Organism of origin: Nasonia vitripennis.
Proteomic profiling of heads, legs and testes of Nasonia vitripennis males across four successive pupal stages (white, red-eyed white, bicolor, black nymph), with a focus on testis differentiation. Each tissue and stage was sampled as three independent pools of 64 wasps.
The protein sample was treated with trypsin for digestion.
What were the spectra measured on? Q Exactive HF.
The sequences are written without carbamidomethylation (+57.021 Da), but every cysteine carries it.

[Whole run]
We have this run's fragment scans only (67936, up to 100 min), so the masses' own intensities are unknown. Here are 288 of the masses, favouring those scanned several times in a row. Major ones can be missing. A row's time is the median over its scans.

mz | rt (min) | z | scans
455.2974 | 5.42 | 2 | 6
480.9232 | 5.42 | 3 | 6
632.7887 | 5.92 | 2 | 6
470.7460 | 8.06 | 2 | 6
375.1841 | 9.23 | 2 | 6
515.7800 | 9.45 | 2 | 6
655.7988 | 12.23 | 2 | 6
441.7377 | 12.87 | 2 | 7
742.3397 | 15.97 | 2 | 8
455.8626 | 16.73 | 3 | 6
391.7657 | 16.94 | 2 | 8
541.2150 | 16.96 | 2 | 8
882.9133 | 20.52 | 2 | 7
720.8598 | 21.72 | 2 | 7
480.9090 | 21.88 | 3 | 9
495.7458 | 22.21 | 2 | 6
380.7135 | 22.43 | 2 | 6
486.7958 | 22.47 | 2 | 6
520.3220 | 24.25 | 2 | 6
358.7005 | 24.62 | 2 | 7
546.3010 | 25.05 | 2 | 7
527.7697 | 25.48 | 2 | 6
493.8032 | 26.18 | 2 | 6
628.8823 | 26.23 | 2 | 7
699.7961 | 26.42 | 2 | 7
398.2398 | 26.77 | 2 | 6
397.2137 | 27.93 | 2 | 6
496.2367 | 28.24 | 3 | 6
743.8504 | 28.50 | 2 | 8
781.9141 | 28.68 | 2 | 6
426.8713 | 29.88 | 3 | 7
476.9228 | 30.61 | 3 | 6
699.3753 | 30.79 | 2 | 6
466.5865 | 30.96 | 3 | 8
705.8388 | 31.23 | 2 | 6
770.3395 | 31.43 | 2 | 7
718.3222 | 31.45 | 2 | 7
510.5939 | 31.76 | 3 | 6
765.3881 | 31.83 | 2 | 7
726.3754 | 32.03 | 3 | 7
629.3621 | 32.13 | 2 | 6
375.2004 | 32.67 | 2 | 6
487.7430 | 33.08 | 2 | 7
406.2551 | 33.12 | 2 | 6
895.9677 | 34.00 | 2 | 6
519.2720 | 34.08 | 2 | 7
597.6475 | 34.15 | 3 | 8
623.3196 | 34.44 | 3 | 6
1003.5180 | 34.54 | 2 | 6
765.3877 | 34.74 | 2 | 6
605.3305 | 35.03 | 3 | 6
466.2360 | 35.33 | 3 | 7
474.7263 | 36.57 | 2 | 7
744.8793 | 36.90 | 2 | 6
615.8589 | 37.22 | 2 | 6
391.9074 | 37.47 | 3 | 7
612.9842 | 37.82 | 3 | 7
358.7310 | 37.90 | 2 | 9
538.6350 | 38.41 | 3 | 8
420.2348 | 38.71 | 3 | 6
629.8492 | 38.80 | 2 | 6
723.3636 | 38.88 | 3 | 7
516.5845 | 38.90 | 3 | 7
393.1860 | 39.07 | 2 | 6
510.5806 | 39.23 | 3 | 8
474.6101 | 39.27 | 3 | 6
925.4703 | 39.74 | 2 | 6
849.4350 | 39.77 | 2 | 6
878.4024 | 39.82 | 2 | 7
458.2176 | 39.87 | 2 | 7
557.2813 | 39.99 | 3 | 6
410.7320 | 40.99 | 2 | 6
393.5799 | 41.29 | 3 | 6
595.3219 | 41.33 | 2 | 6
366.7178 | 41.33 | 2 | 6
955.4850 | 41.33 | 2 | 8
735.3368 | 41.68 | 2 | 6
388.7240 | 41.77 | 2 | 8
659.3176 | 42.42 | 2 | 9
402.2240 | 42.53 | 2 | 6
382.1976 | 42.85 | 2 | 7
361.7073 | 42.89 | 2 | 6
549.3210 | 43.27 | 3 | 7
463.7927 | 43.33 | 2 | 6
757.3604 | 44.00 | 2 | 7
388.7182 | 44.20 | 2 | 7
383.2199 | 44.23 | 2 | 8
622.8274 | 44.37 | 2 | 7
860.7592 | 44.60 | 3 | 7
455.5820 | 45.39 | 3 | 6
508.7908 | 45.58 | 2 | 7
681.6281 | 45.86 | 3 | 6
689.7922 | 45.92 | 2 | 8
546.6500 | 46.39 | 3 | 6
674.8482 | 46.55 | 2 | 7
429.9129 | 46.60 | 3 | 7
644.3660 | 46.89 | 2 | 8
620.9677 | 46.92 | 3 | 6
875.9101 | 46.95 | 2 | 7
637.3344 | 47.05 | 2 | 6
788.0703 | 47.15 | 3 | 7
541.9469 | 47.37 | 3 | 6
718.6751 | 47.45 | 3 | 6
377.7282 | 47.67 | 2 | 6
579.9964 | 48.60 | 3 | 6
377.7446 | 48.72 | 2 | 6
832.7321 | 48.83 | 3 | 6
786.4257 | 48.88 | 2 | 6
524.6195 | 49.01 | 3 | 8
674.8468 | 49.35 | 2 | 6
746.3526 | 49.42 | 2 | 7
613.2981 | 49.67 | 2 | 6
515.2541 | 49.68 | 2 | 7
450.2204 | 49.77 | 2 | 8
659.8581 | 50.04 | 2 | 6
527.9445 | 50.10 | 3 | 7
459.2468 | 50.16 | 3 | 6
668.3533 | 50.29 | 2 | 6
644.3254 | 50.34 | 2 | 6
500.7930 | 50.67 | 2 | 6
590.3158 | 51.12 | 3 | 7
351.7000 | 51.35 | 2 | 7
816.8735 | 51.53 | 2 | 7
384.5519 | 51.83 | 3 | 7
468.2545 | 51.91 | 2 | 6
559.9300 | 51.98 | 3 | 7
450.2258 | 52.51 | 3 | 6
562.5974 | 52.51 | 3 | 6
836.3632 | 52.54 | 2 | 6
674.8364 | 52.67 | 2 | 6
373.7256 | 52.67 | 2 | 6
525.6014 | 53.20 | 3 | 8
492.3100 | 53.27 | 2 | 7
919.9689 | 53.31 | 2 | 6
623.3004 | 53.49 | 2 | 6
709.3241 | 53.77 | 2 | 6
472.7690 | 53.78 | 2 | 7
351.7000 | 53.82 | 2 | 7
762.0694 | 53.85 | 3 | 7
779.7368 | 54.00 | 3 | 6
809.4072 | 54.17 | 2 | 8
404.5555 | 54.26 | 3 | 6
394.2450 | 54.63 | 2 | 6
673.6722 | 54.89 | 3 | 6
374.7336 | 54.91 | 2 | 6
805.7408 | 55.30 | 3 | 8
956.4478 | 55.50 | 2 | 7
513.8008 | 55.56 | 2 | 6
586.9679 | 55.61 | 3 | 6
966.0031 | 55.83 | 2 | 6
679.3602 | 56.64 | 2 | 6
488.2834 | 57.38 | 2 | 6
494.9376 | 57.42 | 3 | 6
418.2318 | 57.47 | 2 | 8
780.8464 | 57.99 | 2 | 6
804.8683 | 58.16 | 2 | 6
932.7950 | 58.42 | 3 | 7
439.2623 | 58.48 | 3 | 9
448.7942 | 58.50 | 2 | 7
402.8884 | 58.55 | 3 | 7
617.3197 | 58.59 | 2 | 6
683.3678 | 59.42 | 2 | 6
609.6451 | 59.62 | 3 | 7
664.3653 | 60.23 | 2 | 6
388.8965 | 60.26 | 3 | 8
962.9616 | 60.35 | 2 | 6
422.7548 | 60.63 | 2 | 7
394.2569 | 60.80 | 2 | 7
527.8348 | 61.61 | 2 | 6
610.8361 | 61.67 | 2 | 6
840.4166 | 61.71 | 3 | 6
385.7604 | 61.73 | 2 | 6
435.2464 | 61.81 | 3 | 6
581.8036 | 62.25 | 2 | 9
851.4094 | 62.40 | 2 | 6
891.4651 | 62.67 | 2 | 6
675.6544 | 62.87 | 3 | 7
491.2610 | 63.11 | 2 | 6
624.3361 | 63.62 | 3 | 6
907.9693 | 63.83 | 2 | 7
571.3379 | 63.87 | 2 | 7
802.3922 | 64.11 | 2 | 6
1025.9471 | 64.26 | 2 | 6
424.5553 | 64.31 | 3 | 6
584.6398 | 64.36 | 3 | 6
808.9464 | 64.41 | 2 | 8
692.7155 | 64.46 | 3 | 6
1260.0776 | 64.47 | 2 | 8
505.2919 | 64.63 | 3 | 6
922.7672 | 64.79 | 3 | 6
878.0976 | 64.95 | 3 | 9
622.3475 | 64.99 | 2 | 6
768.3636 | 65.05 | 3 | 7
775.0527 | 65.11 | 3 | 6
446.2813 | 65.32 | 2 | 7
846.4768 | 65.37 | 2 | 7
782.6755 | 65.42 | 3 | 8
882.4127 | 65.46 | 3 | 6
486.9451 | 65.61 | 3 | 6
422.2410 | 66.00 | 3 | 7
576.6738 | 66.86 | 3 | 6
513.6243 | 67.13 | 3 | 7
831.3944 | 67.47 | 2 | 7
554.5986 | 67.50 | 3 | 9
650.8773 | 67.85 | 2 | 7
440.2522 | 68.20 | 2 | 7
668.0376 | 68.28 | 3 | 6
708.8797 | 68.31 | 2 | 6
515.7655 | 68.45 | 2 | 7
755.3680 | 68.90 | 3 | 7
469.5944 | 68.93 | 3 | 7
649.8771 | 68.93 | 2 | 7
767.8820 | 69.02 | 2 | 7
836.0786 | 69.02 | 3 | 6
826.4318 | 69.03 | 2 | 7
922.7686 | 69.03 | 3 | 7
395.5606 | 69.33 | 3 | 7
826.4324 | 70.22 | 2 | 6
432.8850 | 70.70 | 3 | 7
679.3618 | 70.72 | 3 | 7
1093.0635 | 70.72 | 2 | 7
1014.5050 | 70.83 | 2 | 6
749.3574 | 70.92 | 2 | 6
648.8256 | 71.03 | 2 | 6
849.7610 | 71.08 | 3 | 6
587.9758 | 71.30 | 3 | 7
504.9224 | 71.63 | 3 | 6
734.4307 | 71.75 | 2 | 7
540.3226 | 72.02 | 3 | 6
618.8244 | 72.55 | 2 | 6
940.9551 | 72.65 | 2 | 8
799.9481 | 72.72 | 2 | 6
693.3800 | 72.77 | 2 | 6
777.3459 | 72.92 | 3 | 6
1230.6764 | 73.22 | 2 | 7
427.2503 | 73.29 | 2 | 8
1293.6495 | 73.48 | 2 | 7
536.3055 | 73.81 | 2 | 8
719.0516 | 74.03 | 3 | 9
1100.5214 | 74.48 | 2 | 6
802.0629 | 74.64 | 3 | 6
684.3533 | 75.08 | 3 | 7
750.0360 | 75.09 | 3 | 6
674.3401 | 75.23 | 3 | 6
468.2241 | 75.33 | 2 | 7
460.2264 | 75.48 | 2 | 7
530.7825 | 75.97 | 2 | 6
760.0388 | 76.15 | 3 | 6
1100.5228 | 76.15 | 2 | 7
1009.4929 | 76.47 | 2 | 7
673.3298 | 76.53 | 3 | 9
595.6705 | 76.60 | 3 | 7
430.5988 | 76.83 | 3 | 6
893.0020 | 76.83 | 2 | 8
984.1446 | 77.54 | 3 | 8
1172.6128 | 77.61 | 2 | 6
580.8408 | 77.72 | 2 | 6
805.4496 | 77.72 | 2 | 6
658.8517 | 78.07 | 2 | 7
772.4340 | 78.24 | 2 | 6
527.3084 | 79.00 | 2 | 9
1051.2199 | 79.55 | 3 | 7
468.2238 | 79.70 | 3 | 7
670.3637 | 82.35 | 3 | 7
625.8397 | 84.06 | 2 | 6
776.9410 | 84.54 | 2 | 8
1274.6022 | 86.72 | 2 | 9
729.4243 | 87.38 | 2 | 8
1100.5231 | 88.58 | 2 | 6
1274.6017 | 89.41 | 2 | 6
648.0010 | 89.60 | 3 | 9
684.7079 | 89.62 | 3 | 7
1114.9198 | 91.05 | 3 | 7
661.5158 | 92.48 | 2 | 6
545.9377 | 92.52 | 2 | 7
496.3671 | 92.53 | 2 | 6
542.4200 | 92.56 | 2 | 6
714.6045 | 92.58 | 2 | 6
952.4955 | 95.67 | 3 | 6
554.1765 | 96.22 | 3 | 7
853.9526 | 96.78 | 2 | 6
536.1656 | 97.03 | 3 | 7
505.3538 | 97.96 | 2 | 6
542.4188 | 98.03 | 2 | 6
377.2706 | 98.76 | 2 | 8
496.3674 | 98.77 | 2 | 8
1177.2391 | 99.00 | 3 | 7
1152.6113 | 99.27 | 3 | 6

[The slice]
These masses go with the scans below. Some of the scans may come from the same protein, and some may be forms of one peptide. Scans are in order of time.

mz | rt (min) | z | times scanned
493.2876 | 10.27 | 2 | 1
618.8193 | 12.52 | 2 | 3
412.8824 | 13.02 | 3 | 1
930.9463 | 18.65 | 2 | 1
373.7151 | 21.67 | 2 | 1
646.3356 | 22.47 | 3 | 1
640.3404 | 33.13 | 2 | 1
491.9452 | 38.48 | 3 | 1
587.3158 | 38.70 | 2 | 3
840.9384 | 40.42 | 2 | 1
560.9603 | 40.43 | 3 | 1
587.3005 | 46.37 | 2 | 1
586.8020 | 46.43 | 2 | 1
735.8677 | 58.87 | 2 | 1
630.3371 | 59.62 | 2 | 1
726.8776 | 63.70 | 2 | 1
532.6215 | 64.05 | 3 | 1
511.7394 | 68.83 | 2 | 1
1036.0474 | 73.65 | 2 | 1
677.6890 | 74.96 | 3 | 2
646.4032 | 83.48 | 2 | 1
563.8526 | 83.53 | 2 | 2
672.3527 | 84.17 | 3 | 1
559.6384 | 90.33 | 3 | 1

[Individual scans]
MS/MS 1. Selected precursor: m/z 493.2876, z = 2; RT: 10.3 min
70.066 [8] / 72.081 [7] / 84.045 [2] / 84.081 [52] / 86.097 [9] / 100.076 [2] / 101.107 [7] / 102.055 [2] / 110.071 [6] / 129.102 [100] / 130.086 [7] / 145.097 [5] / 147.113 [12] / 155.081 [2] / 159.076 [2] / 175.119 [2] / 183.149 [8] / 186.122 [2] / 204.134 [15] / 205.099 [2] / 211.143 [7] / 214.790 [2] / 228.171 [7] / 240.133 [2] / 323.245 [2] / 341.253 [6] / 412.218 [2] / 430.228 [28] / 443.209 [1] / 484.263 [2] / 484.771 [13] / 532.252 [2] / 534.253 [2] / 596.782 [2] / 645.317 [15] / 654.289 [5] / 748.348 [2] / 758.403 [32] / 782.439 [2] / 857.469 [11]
Top candidate: KVISQPEGK
Match confidence: 0.99
From: DAD domain-containing protein (A0A7M7M662)
Matched peaks:
ion	m/z
y(1) +K	147.113
y(2) +G	204.134
y(4) +PE	430.228
y(6) +SQ	645.317
y(7) +I	758.403
y(8) +V	857.469
b(2) +KV	228.171
b(3) +I	341.253
b(7)	782.439
y(1)-H2O	129.102
y(1)-NH3	130.086
y(2)-H2O	186.122
y(4)-H2O	412.218
b(2)-NH3	211.143
b(3)-H2O	323.245
a(1)	101.107
parent-NH3²⁺	484.771
Imm-P	70.066
Imm-V	72.081
Imm-E-H2O	84.045
Imm-K-NH3	84.081
Imm-L/I	86.097
Imm-E	102.055

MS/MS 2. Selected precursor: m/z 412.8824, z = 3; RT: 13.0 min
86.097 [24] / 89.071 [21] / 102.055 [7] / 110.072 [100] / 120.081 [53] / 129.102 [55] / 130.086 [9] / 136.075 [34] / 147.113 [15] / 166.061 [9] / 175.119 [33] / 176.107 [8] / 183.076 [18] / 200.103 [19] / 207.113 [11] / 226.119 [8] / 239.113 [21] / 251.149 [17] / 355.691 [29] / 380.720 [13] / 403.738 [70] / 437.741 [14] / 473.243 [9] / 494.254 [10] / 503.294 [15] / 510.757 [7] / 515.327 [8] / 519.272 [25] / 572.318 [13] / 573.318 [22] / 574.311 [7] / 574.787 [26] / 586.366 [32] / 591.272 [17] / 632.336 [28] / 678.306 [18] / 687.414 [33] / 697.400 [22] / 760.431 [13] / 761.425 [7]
Top candidate: AQYNKENTIR
Match confidence: 0.99
From: DAD domain-containing protein (A0A7M7M662)
Matched peaks:
ion	m/z
y(1) +R	175.119
y(4) +NTI	503.294
y(5) +E	632.336
y(6) +K	760.431
y(6)²⁺	380.720
y(7)²⁺ +N	437.741
y(8)²⁺ +Y	519.272
b(2) +AQ	200.103
y(8)-NH3²⁺	510.757
y(9)-NH3²⁺	574.787
b(2)-NH3	183.076
Imm-L/I	86.097
Imm-E	102.055
Imm-Y	136.075

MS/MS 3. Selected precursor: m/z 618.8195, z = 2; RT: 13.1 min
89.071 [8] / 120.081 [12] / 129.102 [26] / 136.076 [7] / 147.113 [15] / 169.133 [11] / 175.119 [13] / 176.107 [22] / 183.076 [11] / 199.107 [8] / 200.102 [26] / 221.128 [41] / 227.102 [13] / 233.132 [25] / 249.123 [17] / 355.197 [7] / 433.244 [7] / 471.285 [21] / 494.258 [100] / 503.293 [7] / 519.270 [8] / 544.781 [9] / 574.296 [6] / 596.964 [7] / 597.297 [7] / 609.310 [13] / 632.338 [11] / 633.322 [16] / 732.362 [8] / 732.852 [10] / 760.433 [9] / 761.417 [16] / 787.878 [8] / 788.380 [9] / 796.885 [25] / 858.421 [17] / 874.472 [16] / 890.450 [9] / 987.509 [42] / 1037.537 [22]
The same neutral mass as scan 2, in a different charge state and at about the same time. The peaks in common include that scan's b(2), y(1), y(4), y(5), y(6) and y(8)²⁺.
Top candidate: AQYNKENTIR
Match confidence: 0.99
From: DAD domain-containing protein (A0A7M7M662)
Matched peaks:
ion	m/z
y(1) +R	175.119
y(4) +NTI	503.293
y(5) +E	632.338
y(6) +K	760.433
y(7) +N	874.472
y(8) +Y	1037.537
y(8)²⁺	519.270
b(2) +AQ	200.102
y(9)-H2O²⁺	574.296
b(2)-NH3	183.076
Imm-Y	136.076

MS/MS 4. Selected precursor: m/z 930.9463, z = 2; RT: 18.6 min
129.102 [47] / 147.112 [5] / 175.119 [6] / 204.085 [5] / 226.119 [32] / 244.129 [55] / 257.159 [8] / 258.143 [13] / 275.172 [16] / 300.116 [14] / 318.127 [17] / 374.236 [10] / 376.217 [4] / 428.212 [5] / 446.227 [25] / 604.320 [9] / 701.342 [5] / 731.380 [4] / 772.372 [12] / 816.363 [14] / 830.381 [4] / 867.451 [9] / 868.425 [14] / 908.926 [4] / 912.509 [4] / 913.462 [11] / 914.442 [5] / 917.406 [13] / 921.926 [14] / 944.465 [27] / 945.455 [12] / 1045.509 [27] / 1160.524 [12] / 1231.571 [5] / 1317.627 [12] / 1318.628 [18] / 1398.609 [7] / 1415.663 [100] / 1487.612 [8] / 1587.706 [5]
Top candidate: IECSPASVGCVPIDTQK
Match confidence: 0.70
From: Uncharacterized protein (A0A7M7H6E8), if the peptide is right
Matched peaks:
ion	m/z
y(1) +K	147.112
y(2) +Q	275.172
y(3) +T	376.217
y(5) +ID	604.320
b(11)	1160.524
y(1)-H2O	129.102
y(2)-H2O	257.159
y(2)-NH3	258.143
parent-H2O²⁺	921.926

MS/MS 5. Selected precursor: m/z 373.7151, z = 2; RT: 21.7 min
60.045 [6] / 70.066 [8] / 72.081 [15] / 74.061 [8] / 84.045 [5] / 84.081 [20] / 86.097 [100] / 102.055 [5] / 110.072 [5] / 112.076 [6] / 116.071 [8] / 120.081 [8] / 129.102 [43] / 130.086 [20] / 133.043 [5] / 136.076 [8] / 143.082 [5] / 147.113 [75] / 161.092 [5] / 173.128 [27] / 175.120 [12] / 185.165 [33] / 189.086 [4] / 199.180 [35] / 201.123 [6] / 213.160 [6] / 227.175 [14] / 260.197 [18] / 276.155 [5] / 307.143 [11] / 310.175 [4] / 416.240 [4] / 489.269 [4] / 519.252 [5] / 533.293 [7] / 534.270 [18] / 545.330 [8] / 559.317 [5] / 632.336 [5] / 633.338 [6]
Top candidate: IVGGICK
Match confidence: 0.90
From: DAD domain-containing protein (A0A7M7M662)
Matched peaks:
ion	m/z
y(1) +K	147.113
y(2) +C	307.143
y(5) +GGI	534.270
y(6) +V	633.338
b(2) +IV	213.160
y(1)-H2O	129.102
y(1)-NH3	130.086
a(2)	185.165
Imm-V	72.081
Imm-K-NH3	84.081
Imm-L/I	86.097
Imm-C(cam)	133.043

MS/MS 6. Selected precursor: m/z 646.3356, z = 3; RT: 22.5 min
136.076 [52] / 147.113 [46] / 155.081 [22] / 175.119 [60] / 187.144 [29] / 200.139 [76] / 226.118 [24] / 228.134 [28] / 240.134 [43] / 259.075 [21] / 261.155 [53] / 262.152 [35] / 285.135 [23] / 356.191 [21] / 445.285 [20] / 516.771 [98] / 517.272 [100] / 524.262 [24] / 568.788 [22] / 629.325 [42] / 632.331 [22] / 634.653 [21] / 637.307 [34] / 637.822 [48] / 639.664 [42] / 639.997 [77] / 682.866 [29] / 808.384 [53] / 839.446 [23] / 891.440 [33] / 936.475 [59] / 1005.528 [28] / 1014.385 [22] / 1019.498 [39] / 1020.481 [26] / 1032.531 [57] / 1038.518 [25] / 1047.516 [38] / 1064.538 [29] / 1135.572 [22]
Top candidate: QEEAIKAQYNKENTIR via the M+2 peak
Match confidence: 0.40
Other candidates: Q[Deamidated]EEAIKAQYNKENTIR via the M+1 peak (0.05)
Either deamidation, or the instrument picked a heavier isotope.
From: DAD domain-containing protein (A0A7M7M662), if the peptide is right
Matched peaks (first sequence):
ion	m/z
y(1) +R	175.119
y(5)	632.331
y(11)²⁺	682.866
y(14)²⁺ +EAI	839.446
parent-H2O³⁺	639.664
parent-NH3³⁺	639.997
Imm-Y	136.076

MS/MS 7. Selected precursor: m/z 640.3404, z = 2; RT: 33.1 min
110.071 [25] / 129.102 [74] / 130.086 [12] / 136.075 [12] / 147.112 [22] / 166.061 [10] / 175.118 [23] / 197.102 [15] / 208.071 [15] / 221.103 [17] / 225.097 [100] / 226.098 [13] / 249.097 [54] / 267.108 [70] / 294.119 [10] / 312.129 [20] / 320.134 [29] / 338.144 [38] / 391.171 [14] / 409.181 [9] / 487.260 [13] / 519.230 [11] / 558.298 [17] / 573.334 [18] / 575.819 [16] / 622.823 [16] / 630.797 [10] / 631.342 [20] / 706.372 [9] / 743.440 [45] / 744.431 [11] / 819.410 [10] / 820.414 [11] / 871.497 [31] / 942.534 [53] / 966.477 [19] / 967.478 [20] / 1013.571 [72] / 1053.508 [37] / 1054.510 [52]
Top candidate: EHAAQGLGEVIR
Match confidence: 0.99
From: DAD domain-containing protein (A0A7M7M662)
Matched peaks:
ion	m/z
y(1) +R	175.118
y(5)	573.334
y(7) +GL	743.440
y(8) +Q	871.497
y(9) +A	942.534
y(10) +A	1013.571
y(11)²⁺ +H	575.819
b(2) +EH	267.108
b(3) +A	338.144
b(4) +A	409.181
b(2)-H2O	249.097
b(3)-H2O	320.134
b(4)-H2O	391.171
b(5)-H2O	519.230
Imm-H	110.071
Probable co-eluting peptide: SHSFNFAGPTGR, charge 2, m/z 639.30; its peaks: b(2) 225.097, b(3) 312.129, y(5) 487.260, y(6) 558.298, y(8) 819.410, y(9) 966.477, y(10) 1053.508

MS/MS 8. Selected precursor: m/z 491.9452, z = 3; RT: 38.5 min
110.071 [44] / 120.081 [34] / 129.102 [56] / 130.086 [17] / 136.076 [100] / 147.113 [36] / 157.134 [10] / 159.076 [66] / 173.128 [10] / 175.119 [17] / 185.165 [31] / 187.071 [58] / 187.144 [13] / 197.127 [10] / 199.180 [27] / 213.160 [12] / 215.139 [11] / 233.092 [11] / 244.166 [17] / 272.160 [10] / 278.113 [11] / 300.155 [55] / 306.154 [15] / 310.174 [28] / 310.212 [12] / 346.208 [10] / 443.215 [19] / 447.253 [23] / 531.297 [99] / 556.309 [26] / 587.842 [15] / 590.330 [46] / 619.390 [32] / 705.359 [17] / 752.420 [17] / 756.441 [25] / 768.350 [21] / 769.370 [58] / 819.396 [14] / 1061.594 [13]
Top candidate: DALIPAHHPVIYK
Match confidence: 0.99
From: DAD domain-containing protein (A0A7M7M662)
Matched peaks:
ion	m/z
y(1) +K	147.113
y(2) +Y	310.174
y(6)	756.441
y(7)²⁺ +H	447.253
y(9) +PA	1061.594
y(9)²⁺	531.297
y(10)²⁺ +I	587.842
b(2) +DA	187.071
b(3) +L	300.155
y(1)-H2O	129.102
y(1)-NH3	130.086
a(2)	159.076
a(3)	272.160
int VI-CO	185.165
int PV	197.127
int VI	213.160
int PAH	306.154
int PVI	310.212
int PAHH	443.215
Imm-H	110.071
Imm-Y	136.076
Probable co-eluting peptide: YNDPFAQK, charge 2, m/z 491.74; its peaks: b(2) 278.113, y(3) 346.208, y(5) 590.330, y(6) 705.359, y(7) 819.396

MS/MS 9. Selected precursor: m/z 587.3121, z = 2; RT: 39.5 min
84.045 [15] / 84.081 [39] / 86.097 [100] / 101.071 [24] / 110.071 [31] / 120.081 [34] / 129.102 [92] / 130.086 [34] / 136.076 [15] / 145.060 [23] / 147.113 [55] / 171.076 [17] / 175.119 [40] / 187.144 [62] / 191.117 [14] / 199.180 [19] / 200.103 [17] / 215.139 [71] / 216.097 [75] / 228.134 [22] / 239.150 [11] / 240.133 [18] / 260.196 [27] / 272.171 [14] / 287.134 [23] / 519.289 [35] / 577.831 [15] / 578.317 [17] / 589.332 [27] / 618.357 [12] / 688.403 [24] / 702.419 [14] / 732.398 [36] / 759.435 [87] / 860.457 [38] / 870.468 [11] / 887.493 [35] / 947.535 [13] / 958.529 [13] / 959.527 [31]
Top candidate: SGAAQGLSEVVR
Match confidence: 0.99
From: DAD domain-containing protein (A0A7M7M662)
Matched peaks:
ion	m/z
y(1) +R	175.119
y(5)	589.332
y(6) +L	702.419
y(7) +G	759.435
y(8) +Q	887.493
y(9) +A	958.529
b(2) +SG	145.060
b(3) +A	216.097
b(4) +A	287.134
y(8)-NH3	870.468
int GAA	200.103
Imm-E-H2O	84.045
Imm-L/I	86.097
Imm-Q	101.071

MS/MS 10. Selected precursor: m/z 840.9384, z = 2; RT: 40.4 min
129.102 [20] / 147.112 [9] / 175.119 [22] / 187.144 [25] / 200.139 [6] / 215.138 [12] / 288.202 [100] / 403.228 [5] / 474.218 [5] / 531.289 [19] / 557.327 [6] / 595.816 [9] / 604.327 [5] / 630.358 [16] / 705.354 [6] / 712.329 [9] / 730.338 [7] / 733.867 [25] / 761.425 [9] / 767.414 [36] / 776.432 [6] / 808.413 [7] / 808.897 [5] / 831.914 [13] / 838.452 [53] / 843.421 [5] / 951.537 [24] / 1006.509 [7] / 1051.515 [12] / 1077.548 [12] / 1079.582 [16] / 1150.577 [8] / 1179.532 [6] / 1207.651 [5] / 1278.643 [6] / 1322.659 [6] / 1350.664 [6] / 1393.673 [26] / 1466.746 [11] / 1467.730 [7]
Top candidate: TLGSDQQIAHVQDIR
Match confidence: 0.99
From: DAD domain-containing protein (A0A7M7M662)
Matched peaks:
ion	m/z
y(1) +R	175.119
y(2) +I	288.202
y(3) +D	403.228
y(4) +Q	531.289
y(5) +V	630.358
y(6) +H	767.414
y(7) +A	838.452
y(8) +I	951.537
y(9) +Q	1079.582
y(10) +Q	1207.651
y(10)²⁺	604.327
y(11) +D	1322.659
y(12)²⁺ +S	705.354
y(13) +G	1466.746
y(13)²⁺	733.867
b(2) +TL	215.138
b(5) +GSD	474.218
b(7) +QQ	730.338
b(8) +I	843.421
b(10) +AH	1051.515
b(11) +V	1150.577
b(12) +Q	1278.643
b(13) +D	1393.673
y(10)-NH3²⁺	595.816
b(7)-H2O	712.329
a(2)	187.144

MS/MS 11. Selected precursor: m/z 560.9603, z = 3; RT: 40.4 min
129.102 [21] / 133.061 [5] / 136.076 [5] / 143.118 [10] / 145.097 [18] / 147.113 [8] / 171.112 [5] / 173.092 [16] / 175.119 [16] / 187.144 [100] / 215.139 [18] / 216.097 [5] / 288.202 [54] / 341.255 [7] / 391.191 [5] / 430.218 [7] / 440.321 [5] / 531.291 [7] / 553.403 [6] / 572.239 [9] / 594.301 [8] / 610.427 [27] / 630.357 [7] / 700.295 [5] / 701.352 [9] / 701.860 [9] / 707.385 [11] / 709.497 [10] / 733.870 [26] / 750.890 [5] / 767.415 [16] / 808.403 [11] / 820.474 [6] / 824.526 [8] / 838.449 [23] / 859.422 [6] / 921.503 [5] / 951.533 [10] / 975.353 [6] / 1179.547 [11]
Same neutral mass as scan 10, in a different charge state and at about the same time. Shared peaks include that scan's y(1), y(2), y(4), y(5), y(6), y(7), y(8) and y(13)²⁺.
Top candidate: TLGSDQQIAHVQDIR
Match confidence: 0.99
From: DAD domain-containing protein (A0A7M7M662)
Matched peaks:
ion	m/z
y(1) +R	175.119
y(2) +I	288.202
y(4) +QD	531.291
y(5) +V	630.357
y(6) +H	767.415
y(7) +A	838.449
y(8) +I	951.533
y(13)²⁺	733.870
b(2) +TL	215.139
a(2)	187.144
int LG-CO	143.118
int LG	171.112

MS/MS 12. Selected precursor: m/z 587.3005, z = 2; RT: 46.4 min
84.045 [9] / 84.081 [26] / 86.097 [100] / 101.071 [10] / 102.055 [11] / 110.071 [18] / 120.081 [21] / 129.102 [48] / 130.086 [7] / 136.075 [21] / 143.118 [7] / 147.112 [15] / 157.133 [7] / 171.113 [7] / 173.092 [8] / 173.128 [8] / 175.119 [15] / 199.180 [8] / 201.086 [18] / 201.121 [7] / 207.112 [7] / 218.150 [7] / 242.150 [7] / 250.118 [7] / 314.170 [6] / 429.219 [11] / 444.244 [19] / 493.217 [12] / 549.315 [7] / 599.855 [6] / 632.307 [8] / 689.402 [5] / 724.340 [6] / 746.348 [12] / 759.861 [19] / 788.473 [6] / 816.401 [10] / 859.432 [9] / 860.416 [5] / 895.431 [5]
Top candidate: EAILNGMPEAK via the M+1 peak
Match confidence: 0.98
From: DAD domain-containing protein (A0A7M7M662)
Matched peaks:
ion	m/z
y(1) +K	147.112
y(2) +A	218.150
y(4) +PE	444.244
y(6) +GM	632.307
y(7) +N	746.348
y(8) +L	859.432
b(2) +EA	201.086
b(3) +I	314.170
y(1)-H2O	129.102
y(1)-NH3	130.086
y(2)-NH3	201.121
a(1)	102.055
a(2)	173.092
Imm-E-H2O	84.045
Imm-K-NH3	84.081
Imm-L/I	86.097

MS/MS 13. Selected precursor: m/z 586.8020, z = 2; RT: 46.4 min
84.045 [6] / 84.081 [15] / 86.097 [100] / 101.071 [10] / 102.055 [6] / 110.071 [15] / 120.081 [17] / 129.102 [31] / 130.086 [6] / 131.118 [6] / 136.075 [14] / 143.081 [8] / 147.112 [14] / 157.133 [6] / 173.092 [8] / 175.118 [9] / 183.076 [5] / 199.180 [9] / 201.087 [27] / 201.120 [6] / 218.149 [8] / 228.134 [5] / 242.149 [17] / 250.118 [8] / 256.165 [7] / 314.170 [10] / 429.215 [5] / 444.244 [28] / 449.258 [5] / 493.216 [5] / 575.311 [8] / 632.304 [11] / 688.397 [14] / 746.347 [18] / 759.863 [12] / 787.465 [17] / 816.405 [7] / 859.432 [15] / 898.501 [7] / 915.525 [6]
Top candidate: EAILNGMPEAK
Match confidence: 0.99
From: DAD domain-containing protein (A0A7M7M662)
Matched peaks:
ion	m/z
y(1) +K	147.112
y(2) +A	218.149
y(4) +PE	444.244
y(6) +GM	632.304
y(7) +N	746.347
y(8) +L	859.432
b(2) +EA	201.087
b(3) +I	314.170
y(1)-H2O	129.102
y(1)-NH3	130.086
y(2)-NH3	201.120
b(2)-H2O	183.076
a(1)	102.055
a(2)	173.092
int LN	228.134
Imm-E-H2O	84.045
Imm-K-NH3	84.081
Imm-L/I	86.097

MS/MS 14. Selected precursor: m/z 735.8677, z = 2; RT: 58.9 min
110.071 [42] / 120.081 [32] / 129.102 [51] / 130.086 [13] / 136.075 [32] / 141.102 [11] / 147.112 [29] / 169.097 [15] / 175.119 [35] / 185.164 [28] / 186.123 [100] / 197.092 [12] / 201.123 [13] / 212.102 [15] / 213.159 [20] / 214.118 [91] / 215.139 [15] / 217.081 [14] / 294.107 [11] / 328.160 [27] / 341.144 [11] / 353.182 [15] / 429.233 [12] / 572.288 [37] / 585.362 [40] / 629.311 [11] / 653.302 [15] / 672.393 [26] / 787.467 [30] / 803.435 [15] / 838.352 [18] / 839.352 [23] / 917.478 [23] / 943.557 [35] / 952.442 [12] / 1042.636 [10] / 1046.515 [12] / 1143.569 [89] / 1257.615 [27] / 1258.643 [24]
Top candidate: NVNPENMSPDLLK
Match confidence: 0.99
From: DAD domain-containing protein (A0A7M7M662)
Matched peaks:
ion	m/z
y(1) +K	147.112
y(5)	585.362
y(6) +S	672.393
y(7) +M	803.435
y(8) +N	917.478
y(9) +E	1046.515
y(10) +P	1143.569
y(10)²⁺	572.288
y(11) +N	1257.615
y(11)²⁺	629.311
b(2) +NV	214.118
b(3) +N	328.160
y(1)-H2O	129.102
y(1)-NH3	130.086
b(2)-NH3	197.092
a(2)	186.123
int NP	212.102
int NPE	341.144

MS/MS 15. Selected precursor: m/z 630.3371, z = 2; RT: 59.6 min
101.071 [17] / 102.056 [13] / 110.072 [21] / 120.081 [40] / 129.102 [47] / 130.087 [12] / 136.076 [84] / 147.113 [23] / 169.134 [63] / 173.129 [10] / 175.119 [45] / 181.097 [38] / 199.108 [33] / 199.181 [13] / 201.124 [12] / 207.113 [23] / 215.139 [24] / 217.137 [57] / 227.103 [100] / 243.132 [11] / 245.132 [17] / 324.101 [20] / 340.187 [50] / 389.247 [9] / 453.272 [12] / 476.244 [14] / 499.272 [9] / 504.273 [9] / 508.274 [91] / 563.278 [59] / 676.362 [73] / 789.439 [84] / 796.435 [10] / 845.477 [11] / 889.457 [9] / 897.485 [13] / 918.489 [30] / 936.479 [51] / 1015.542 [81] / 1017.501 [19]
Top candidate: LMPEIISTAER
Match confidence: 0.99
From: DAD domain-containing protein (A0A7M7M662)
Matched peaks:
ion	m/z
y(1) +R	175.119
y(4) +TAE	476.244
y(5) +S	563.278
y(6) +I	676.362
y(7) +I	789.439
y(8) +E	918.489
y(9) +P	1015.542
y(9)²⁺	508.274
b(2) +LM	245.132
y(9)-H2O²⁺	499.272
a(2)	217.137
int IS-CO	173.129
int PE-CO	199.108
int IS	201.124
int EI-CO	215.139
int PE	227.103
int EI	243.132
int PEI	340.187
int PEII	453.272
Imm-E	102.056

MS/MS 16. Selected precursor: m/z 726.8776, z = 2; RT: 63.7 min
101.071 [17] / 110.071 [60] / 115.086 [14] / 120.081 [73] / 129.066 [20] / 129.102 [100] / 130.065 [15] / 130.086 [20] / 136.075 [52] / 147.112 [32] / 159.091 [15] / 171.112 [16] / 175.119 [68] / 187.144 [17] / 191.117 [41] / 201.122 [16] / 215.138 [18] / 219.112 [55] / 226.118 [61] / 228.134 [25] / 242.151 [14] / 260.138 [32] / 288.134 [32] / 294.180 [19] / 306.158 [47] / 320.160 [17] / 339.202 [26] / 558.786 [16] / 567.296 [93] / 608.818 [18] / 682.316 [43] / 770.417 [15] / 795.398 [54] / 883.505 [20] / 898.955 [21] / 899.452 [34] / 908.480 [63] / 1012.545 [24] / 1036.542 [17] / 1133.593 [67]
Top candidate: AFTPQLIDTYQR
Match confidence: 0.99
From: Thioredoxin domain-containing protein (100123772, A0A7M7G839)
Matched peaks:
ion	m/z
y(1) +R	175.119
y(5)	682.316
y(6) +I	795.398
y(7) +L	908.480
y(8) +Q	1036.542
y(9) +P	1133.593
b(2) +AF	219.112
b(3) +T	320.160
y(9)-NH3²⁺	558.786
y(10)-H2O²⁺	608.818
a(2)	191.117
int PQ	226.118
int QL	242.151
int PQL	339.202
Imm-Q	101.071
Imm-F	120.081
Imm-Y	136.075

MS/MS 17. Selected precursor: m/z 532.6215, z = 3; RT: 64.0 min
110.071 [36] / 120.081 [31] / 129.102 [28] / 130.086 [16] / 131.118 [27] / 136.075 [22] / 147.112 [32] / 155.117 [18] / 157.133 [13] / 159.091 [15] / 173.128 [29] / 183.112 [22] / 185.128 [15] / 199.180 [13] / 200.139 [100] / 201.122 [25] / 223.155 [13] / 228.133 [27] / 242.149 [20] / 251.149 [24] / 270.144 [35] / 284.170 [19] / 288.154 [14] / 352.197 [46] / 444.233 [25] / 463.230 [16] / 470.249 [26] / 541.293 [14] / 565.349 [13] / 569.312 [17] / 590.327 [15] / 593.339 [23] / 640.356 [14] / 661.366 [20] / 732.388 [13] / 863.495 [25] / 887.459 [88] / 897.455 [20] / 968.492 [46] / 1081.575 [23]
Top candidate: NLTSVIAEQAVWHK
Match confidence: 0.99
From: DAD domain-containing protein (A0A7M7M662)
Matched peaks:
ion	m/z
y(1) +K	147.112
y(2) +H	284.170
y(3) +W	470.249
y(4) +V	569.312
y(5) +A	640.356
y(7) +EQ	897.455
y(8) +A	968.492
y(9) +I	1081.575
y(9)²⁺	541.293
b(2) +NL	228.133
y(1)-H2O	129.102
y(1)-NH3	130.086
a(2)	200.139
int TSV-H2O	270.144
int TSV	288.154
Imm-H	110.071
Imm-W	159.091
Probable co-eluting peptide: LQTLHIPEAWGTVK, charge 3, m/z 531.63; its peaks: b(2) 242.149, y(5) 590.327, b(5) 593.339, y(6) 661.366, y(8) 887.459

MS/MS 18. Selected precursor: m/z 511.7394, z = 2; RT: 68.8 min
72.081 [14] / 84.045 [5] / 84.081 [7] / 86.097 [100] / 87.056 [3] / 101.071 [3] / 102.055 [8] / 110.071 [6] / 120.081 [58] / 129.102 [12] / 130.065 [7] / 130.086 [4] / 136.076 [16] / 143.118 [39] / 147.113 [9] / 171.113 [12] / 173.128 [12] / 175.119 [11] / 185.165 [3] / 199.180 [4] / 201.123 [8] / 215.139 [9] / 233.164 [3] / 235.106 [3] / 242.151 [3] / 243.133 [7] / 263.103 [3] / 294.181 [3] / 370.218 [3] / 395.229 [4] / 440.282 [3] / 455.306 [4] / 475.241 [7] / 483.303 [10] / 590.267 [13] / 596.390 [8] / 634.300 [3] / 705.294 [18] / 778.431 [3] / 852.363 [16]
Top candidate: GLFDDNWR
Match confidence: 0.99
From: DAD domain-containing protein (A0A7M7M662)
Matched peaks:
ion	m/z
y(1) +R	175.119
y(3) +NW	475.241
y(4) +D	590.267
y(5) +D	705.294
y(6) +F	852.363
b(2) +GL	171.113
a(2)	143.118
int FD-CO	235.106
int FD	263.103
Imm-L/I	86.097
Imm-N	87.056
Imm-F	120.081

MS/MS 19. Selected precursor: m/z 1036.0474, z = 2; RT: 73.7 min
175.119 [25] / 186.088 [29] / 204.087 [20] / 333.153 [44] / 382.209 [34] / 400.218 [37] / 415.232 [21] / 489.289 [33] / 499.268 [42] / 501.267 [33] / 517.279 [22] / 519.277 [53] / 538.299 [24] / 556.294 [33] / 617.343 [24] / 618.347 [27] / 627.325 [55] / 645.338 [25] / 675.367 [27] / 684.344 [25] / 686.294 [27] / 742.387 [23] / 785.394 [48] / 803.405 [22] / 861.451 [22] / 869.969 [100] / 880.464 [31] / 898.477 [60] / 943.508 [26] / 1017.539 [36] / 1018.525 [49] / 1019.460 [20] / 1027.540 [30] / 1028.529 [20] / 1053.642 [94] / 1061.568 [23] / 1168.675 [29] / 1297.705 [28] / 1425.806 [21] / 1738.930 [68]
Top candidate: NAFPSEKEDPVQLLNLTR
Match confidence: 0.90
From: DAD domain-containing protein (A0A7M7M662)
Matched peaks:
ion	m/z
y(1) +R	175.119
y(9)	1053.642
y(10) +D	1168.675
y(11) +E	1297.705
y(12) +K	1425.806
y(15) +PSE	1738.930
y(15)²⁺	869.969
y(16)²⁺ +F	943.508
b(2) +NA	186.088
b(3) +F	333.153
b(16)²⁺	898.477
y(15)-NH3²⁺	861.451
parent-NH3²⁺	1027.540
int PSEKED	686.294

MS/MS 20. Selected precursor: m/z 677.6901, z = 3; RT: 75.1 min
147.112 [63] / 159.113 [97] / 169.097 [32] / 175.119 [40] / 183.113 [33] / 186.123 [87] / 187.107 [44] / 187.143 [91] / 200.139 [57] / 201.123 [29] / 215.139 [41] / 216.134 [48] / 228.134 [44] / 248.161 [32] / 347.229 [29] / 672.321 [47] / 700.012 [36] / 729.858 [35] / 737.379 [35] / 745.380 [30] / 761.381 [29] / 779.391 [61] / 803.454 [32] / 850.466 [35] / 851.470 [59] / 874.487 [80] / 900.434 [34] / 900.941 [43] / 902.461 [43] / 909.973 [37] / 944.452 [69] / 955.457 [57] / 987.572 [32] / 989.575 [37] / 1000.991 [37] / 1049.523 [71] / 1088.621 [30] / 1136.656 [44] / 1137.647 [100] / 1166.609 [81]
Top candidate: QVFVTLSGMLGHQEDITR
Match confidence: 0.70
From: DAD domain-containing protein (A0A7M7M662), if the peptide is right
Matched peaks:
ion	m/z
y(1) +R	175.119
y(6)	761.381
y(8) +GH	955.457
y(12)²⁺	672.321
y(14)²⁺ +TL	779.391
y(16)²⁺ +FV	902.461
b(2) +QV	228.134
y(3)-H2O²⁺	186.123
a(2)	200.139

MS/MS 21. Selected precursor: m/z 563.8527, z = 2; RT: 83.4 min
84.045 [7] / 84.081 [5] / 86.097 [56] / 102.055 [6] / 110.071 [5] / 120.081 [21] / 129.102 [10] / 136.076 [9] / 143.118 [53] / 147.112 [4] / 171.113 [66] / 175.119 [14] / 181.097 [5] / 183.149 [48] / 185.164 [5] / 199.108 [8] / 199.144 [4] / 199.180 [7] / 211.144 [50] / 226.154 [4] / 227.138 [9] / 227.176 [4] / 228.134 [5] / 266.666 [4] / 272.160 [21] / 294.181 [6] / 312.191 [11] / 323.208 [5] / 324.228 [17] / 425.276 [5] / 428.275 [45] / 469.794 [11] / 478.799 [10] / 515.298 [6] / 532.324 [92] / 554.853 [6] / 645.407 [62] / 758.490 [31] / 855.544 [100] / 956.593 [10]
Top candidate: GITPILPIFR
Match confidence: 0.99
From: DAD domain-containing protein (A0A7M7M662)
Matched peaks:
ion	m/z
y(1) +R	175.119
y(4) +PIF	532.324
y(5) +L	645.407
y(5)²⁺	323.208
y(6) +I	758.490
y(7) +P	855.544
y(7)²⁺	428.275
y(8) +T	956.593
y(8)²⁺	478.799
b(2) +GI	171.113
b(3) +T	272.160
y(4)-NH3	515.298
y(8)-H2O²⁺	469.794
a(2)	143.118
int TP-H2O	181.097
int PI-CO	183.149
int TP	199.108
int IL-CO	199.180
int PI	211.144
int IL	227.176
int ITP-H2O	294.181
int ITP	312.191
int PIL	324.228
int ITPI	425.276
Imm-L/I	86.097
Imm-F	120.081

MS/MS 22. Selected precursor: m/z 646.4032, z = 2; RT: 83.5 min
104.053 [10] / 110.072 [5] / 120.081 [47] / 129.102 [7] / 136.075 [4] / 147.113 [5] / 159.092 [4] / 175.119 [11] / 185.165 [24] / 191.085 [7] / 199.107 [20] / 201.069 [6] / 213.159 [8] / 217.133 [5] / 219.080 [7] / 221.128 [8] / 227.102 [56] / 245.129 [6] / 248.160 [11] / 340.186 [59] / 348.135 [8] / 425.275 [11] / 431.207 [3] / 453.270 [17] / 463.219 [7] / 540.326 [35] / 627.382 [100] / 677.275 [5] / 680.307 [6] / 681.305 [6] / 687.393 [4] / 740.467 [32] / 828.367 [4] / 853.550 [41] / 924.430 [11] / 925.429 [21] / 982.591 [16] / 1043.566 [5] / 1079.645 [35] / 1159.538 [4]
Top candidate: VLPEIIPILER
Match confidence: 0.99
From: DAD domain-containing protein (A0A7M7M662)
Matched peaks:
ion	m/z
y(1) +R	175.119
y(5)	627.382
y(6) +I	740.467
y(7) +I	853.550
y(8) +E	982.591
y(9) +P	1079.645
y(9)²⁺	540.326
b(2) +VL	213.159
a(2)	185.165
int PE-CO	199.107
int PE	227.102
int LPE	340.186
int LPEI	453.270

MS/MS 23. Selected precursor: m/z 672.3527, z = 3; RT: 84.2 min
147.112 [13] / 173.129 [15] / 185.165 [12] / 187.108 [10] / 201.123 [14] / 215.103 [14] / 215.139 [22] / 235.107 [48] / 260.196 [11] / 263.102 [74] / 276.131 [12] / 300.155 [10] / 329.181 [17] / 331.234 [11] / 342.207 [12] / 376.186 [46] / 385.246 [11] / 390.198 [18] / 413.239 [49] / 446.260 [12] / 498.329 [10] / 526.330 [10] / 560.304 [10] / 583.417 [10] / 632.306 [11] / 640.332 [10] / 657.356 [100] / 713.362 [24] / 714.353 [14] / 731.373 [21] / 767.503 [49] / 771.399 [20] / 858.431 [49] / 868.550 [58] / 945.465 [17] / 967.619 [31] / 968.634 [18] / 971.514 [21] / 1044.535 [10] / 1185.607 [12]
Top candidate: EIFQNVVDVLSNPGINEK
Match confidence: 0.99
From: DAD domain-containing protein (A0A7M7M662)
Matched peaks:
ion	m/z
y(1) +K	147.112
y(5)	560.304
y(6) +P	657.356
y(6)²⁺	329.181
y(7) +N	771.399
y(8) +S	858.431
y(9) +L	971.514
y(11) +DV	1185.607
b(3) +EIF	390.198
b(5) +QN	632.306
b(6) +V	731.373
b(8) +VD	945.465
b(9) +V	1044.535
y(6)-NH3	640.332
b(6)-H2O	713.362
a(2)	215.139
int LS-CO	173.129
int VD-CO	187.108
int LS	201.123
int VD	215.103
int VVDV	413.239

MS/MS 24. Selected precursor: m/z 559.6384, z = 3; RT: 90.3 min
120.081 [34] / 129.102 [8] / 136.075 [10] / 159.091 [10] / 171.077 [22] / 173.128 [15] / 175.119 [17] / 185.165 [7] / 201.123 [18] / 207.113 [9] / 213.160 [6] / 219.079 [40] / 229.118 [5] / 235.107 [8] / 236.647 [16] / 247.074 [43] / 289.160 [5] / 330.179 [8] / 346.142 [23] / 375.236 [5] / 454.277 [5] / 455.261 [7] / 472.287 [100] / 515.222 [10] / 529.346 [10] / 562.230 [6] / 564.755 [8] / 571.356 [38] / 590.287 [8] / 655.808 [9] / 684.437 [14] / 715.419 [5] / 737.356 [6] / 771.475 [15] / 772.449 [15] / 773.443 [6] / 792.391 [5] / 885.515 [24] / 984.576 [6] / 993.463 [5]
Top candidate: DMVLSFVNSLVPTVR
Match confidence: 0.99
From: DAD domain-containing protein (A0A7M7M662)
Matched peaks:
ion	m/z
y(1) +R	175.119
y(3) +TV	375.236
y(4) +P	472.287
y(4)²⁺	236.647
y(5) +V	571.356
y(6) +L	684.437
y(7) +S	771.475
y(8) +N	885.515
y(9) +V	984.576
b(2) +DM	247.074
b(3) +V	346.142
b(7)	792.391
b(9) +NS	993.463
y(4)-H2O	454.277
y(4)-NH3	455.261
a(2)	219.079
int LS-CO	173.128
int VL-CO	185.165
int LS	201.123
int SF-CO	207.113
int VL	213.160
int SF	235.107
Imm-F	120.081

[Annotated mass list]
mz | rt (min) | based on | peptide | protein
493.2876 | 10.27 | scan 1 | KVISQPEGK | DAD domain-containing protein (A0A7M7M662)
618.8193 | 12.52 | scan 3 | AQYNKENTIR | DAD domain-containing protein (A0A7M7M662)
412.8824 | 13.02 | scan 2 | AQYNKENTIR | DAD domain-containing protein (A0A7M7M662)
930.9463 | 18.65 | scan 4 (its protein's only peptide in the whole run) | IECSPASVGCVPIDTQK (uncertain) | Uncharacterized protein (A0A7M7H6E8), if the peptide is right (rests on one peptide)
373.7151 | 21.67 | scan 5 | IVGGICK | DAD domain-containing protein (A0A7M7M662)
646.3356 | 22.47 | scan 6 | QEEAIKAQYNKENTIR via the M+2 peak (only a guess) | DAD domain-containing protein (A0A7M7M662), if the peptide is right
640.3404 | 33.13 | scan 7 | EHAAQGLGEVIR | DAD domain-containing protein (A0A7M7M662)
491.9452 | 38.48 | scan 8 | DALIPAHHPVIYK | DAD domain-containing protein (A0A7M7M662)
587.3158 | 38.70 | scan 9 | SGAAQGLSEVVR | DAD domain-containing protein (A0A7M7M662)
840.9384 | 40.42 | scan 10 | TLGSDQQIAHVQDIR | DAD domain-containing protein (A0A7M7M662)
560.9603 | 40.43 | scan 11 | TLGSDQQIAHVQDIR | DAD domain-containing protein (A0A7M7M662)
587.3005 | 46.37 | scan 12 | EAILNGMPEAK via the M+1 peak | DAD domain-containing protein (A0A7M7M662)
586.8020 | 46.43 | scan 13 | EAILNGMPEAK | DAD domain-containing protein (A0A7M7M662)
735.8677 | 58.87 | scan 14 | NVNPENMSPDLLK | DAD domain-containing protein (A0A7M7M662)
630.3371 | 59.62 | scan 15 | LMPEIISTAER | DAD domain-containing protein (A0A7M7M662)
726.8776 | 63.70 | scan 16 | AFTPQLIDTYQR | Thioredoxin domain-containing protein (A0A7M7G839)
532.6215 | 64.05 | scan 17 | NLTSVIAEQAVWHK | DAD domain-containing protein (A0A7M7M662)
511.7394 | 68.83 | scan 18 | GLFDDNWR | DAD domain-containing protein (A0A7M7M662)
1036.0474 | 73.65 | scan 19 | NAFPSEKEDPVQLLNLTR | DAD domain-containing protein (A0A7M7M662)
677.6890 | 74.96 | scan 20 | QVFVTLSGMLGHQEDITR (uncertain) | DAD domain-containing protein (A0A7M7M662), if the peptide is right
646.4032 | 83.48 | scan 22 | VLPEIIPILER | DAD domain-containing protein (A0A7M7M662)
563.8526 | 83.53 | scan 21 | GITPILPIFR | DAD domain-containing protein (A0A7M7M662)
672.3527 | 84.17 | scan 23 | EIFQNVVDVLSNPGINEK | DAD domain-containing protein (A0A7M7M662)
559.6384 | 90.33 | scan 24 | DMVLSFVNSLVPTVR | DAD domain-containing protein (A0A7M7M662)

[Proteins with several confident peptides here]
- Scans 1, 2, 3, 5, 7, 8, 9, 10, 11, 12, 13, 14, 15, 17, 18, 19, 21, 22, 23 and 24: 17 peptides of DAD domain-containing protein (A0A7M7M662). These scans cover residues 27-51, 87-100, 662-674, 833-842, 1092-1109, 1695-1706, 1716-1726, 1804-1811, 1941-1951, 1978-1992, 2205-2219, 2243-2275, 2562-2574 and 2637-2645 of its 2655 residues. Scans 6 and 20 may belong here too.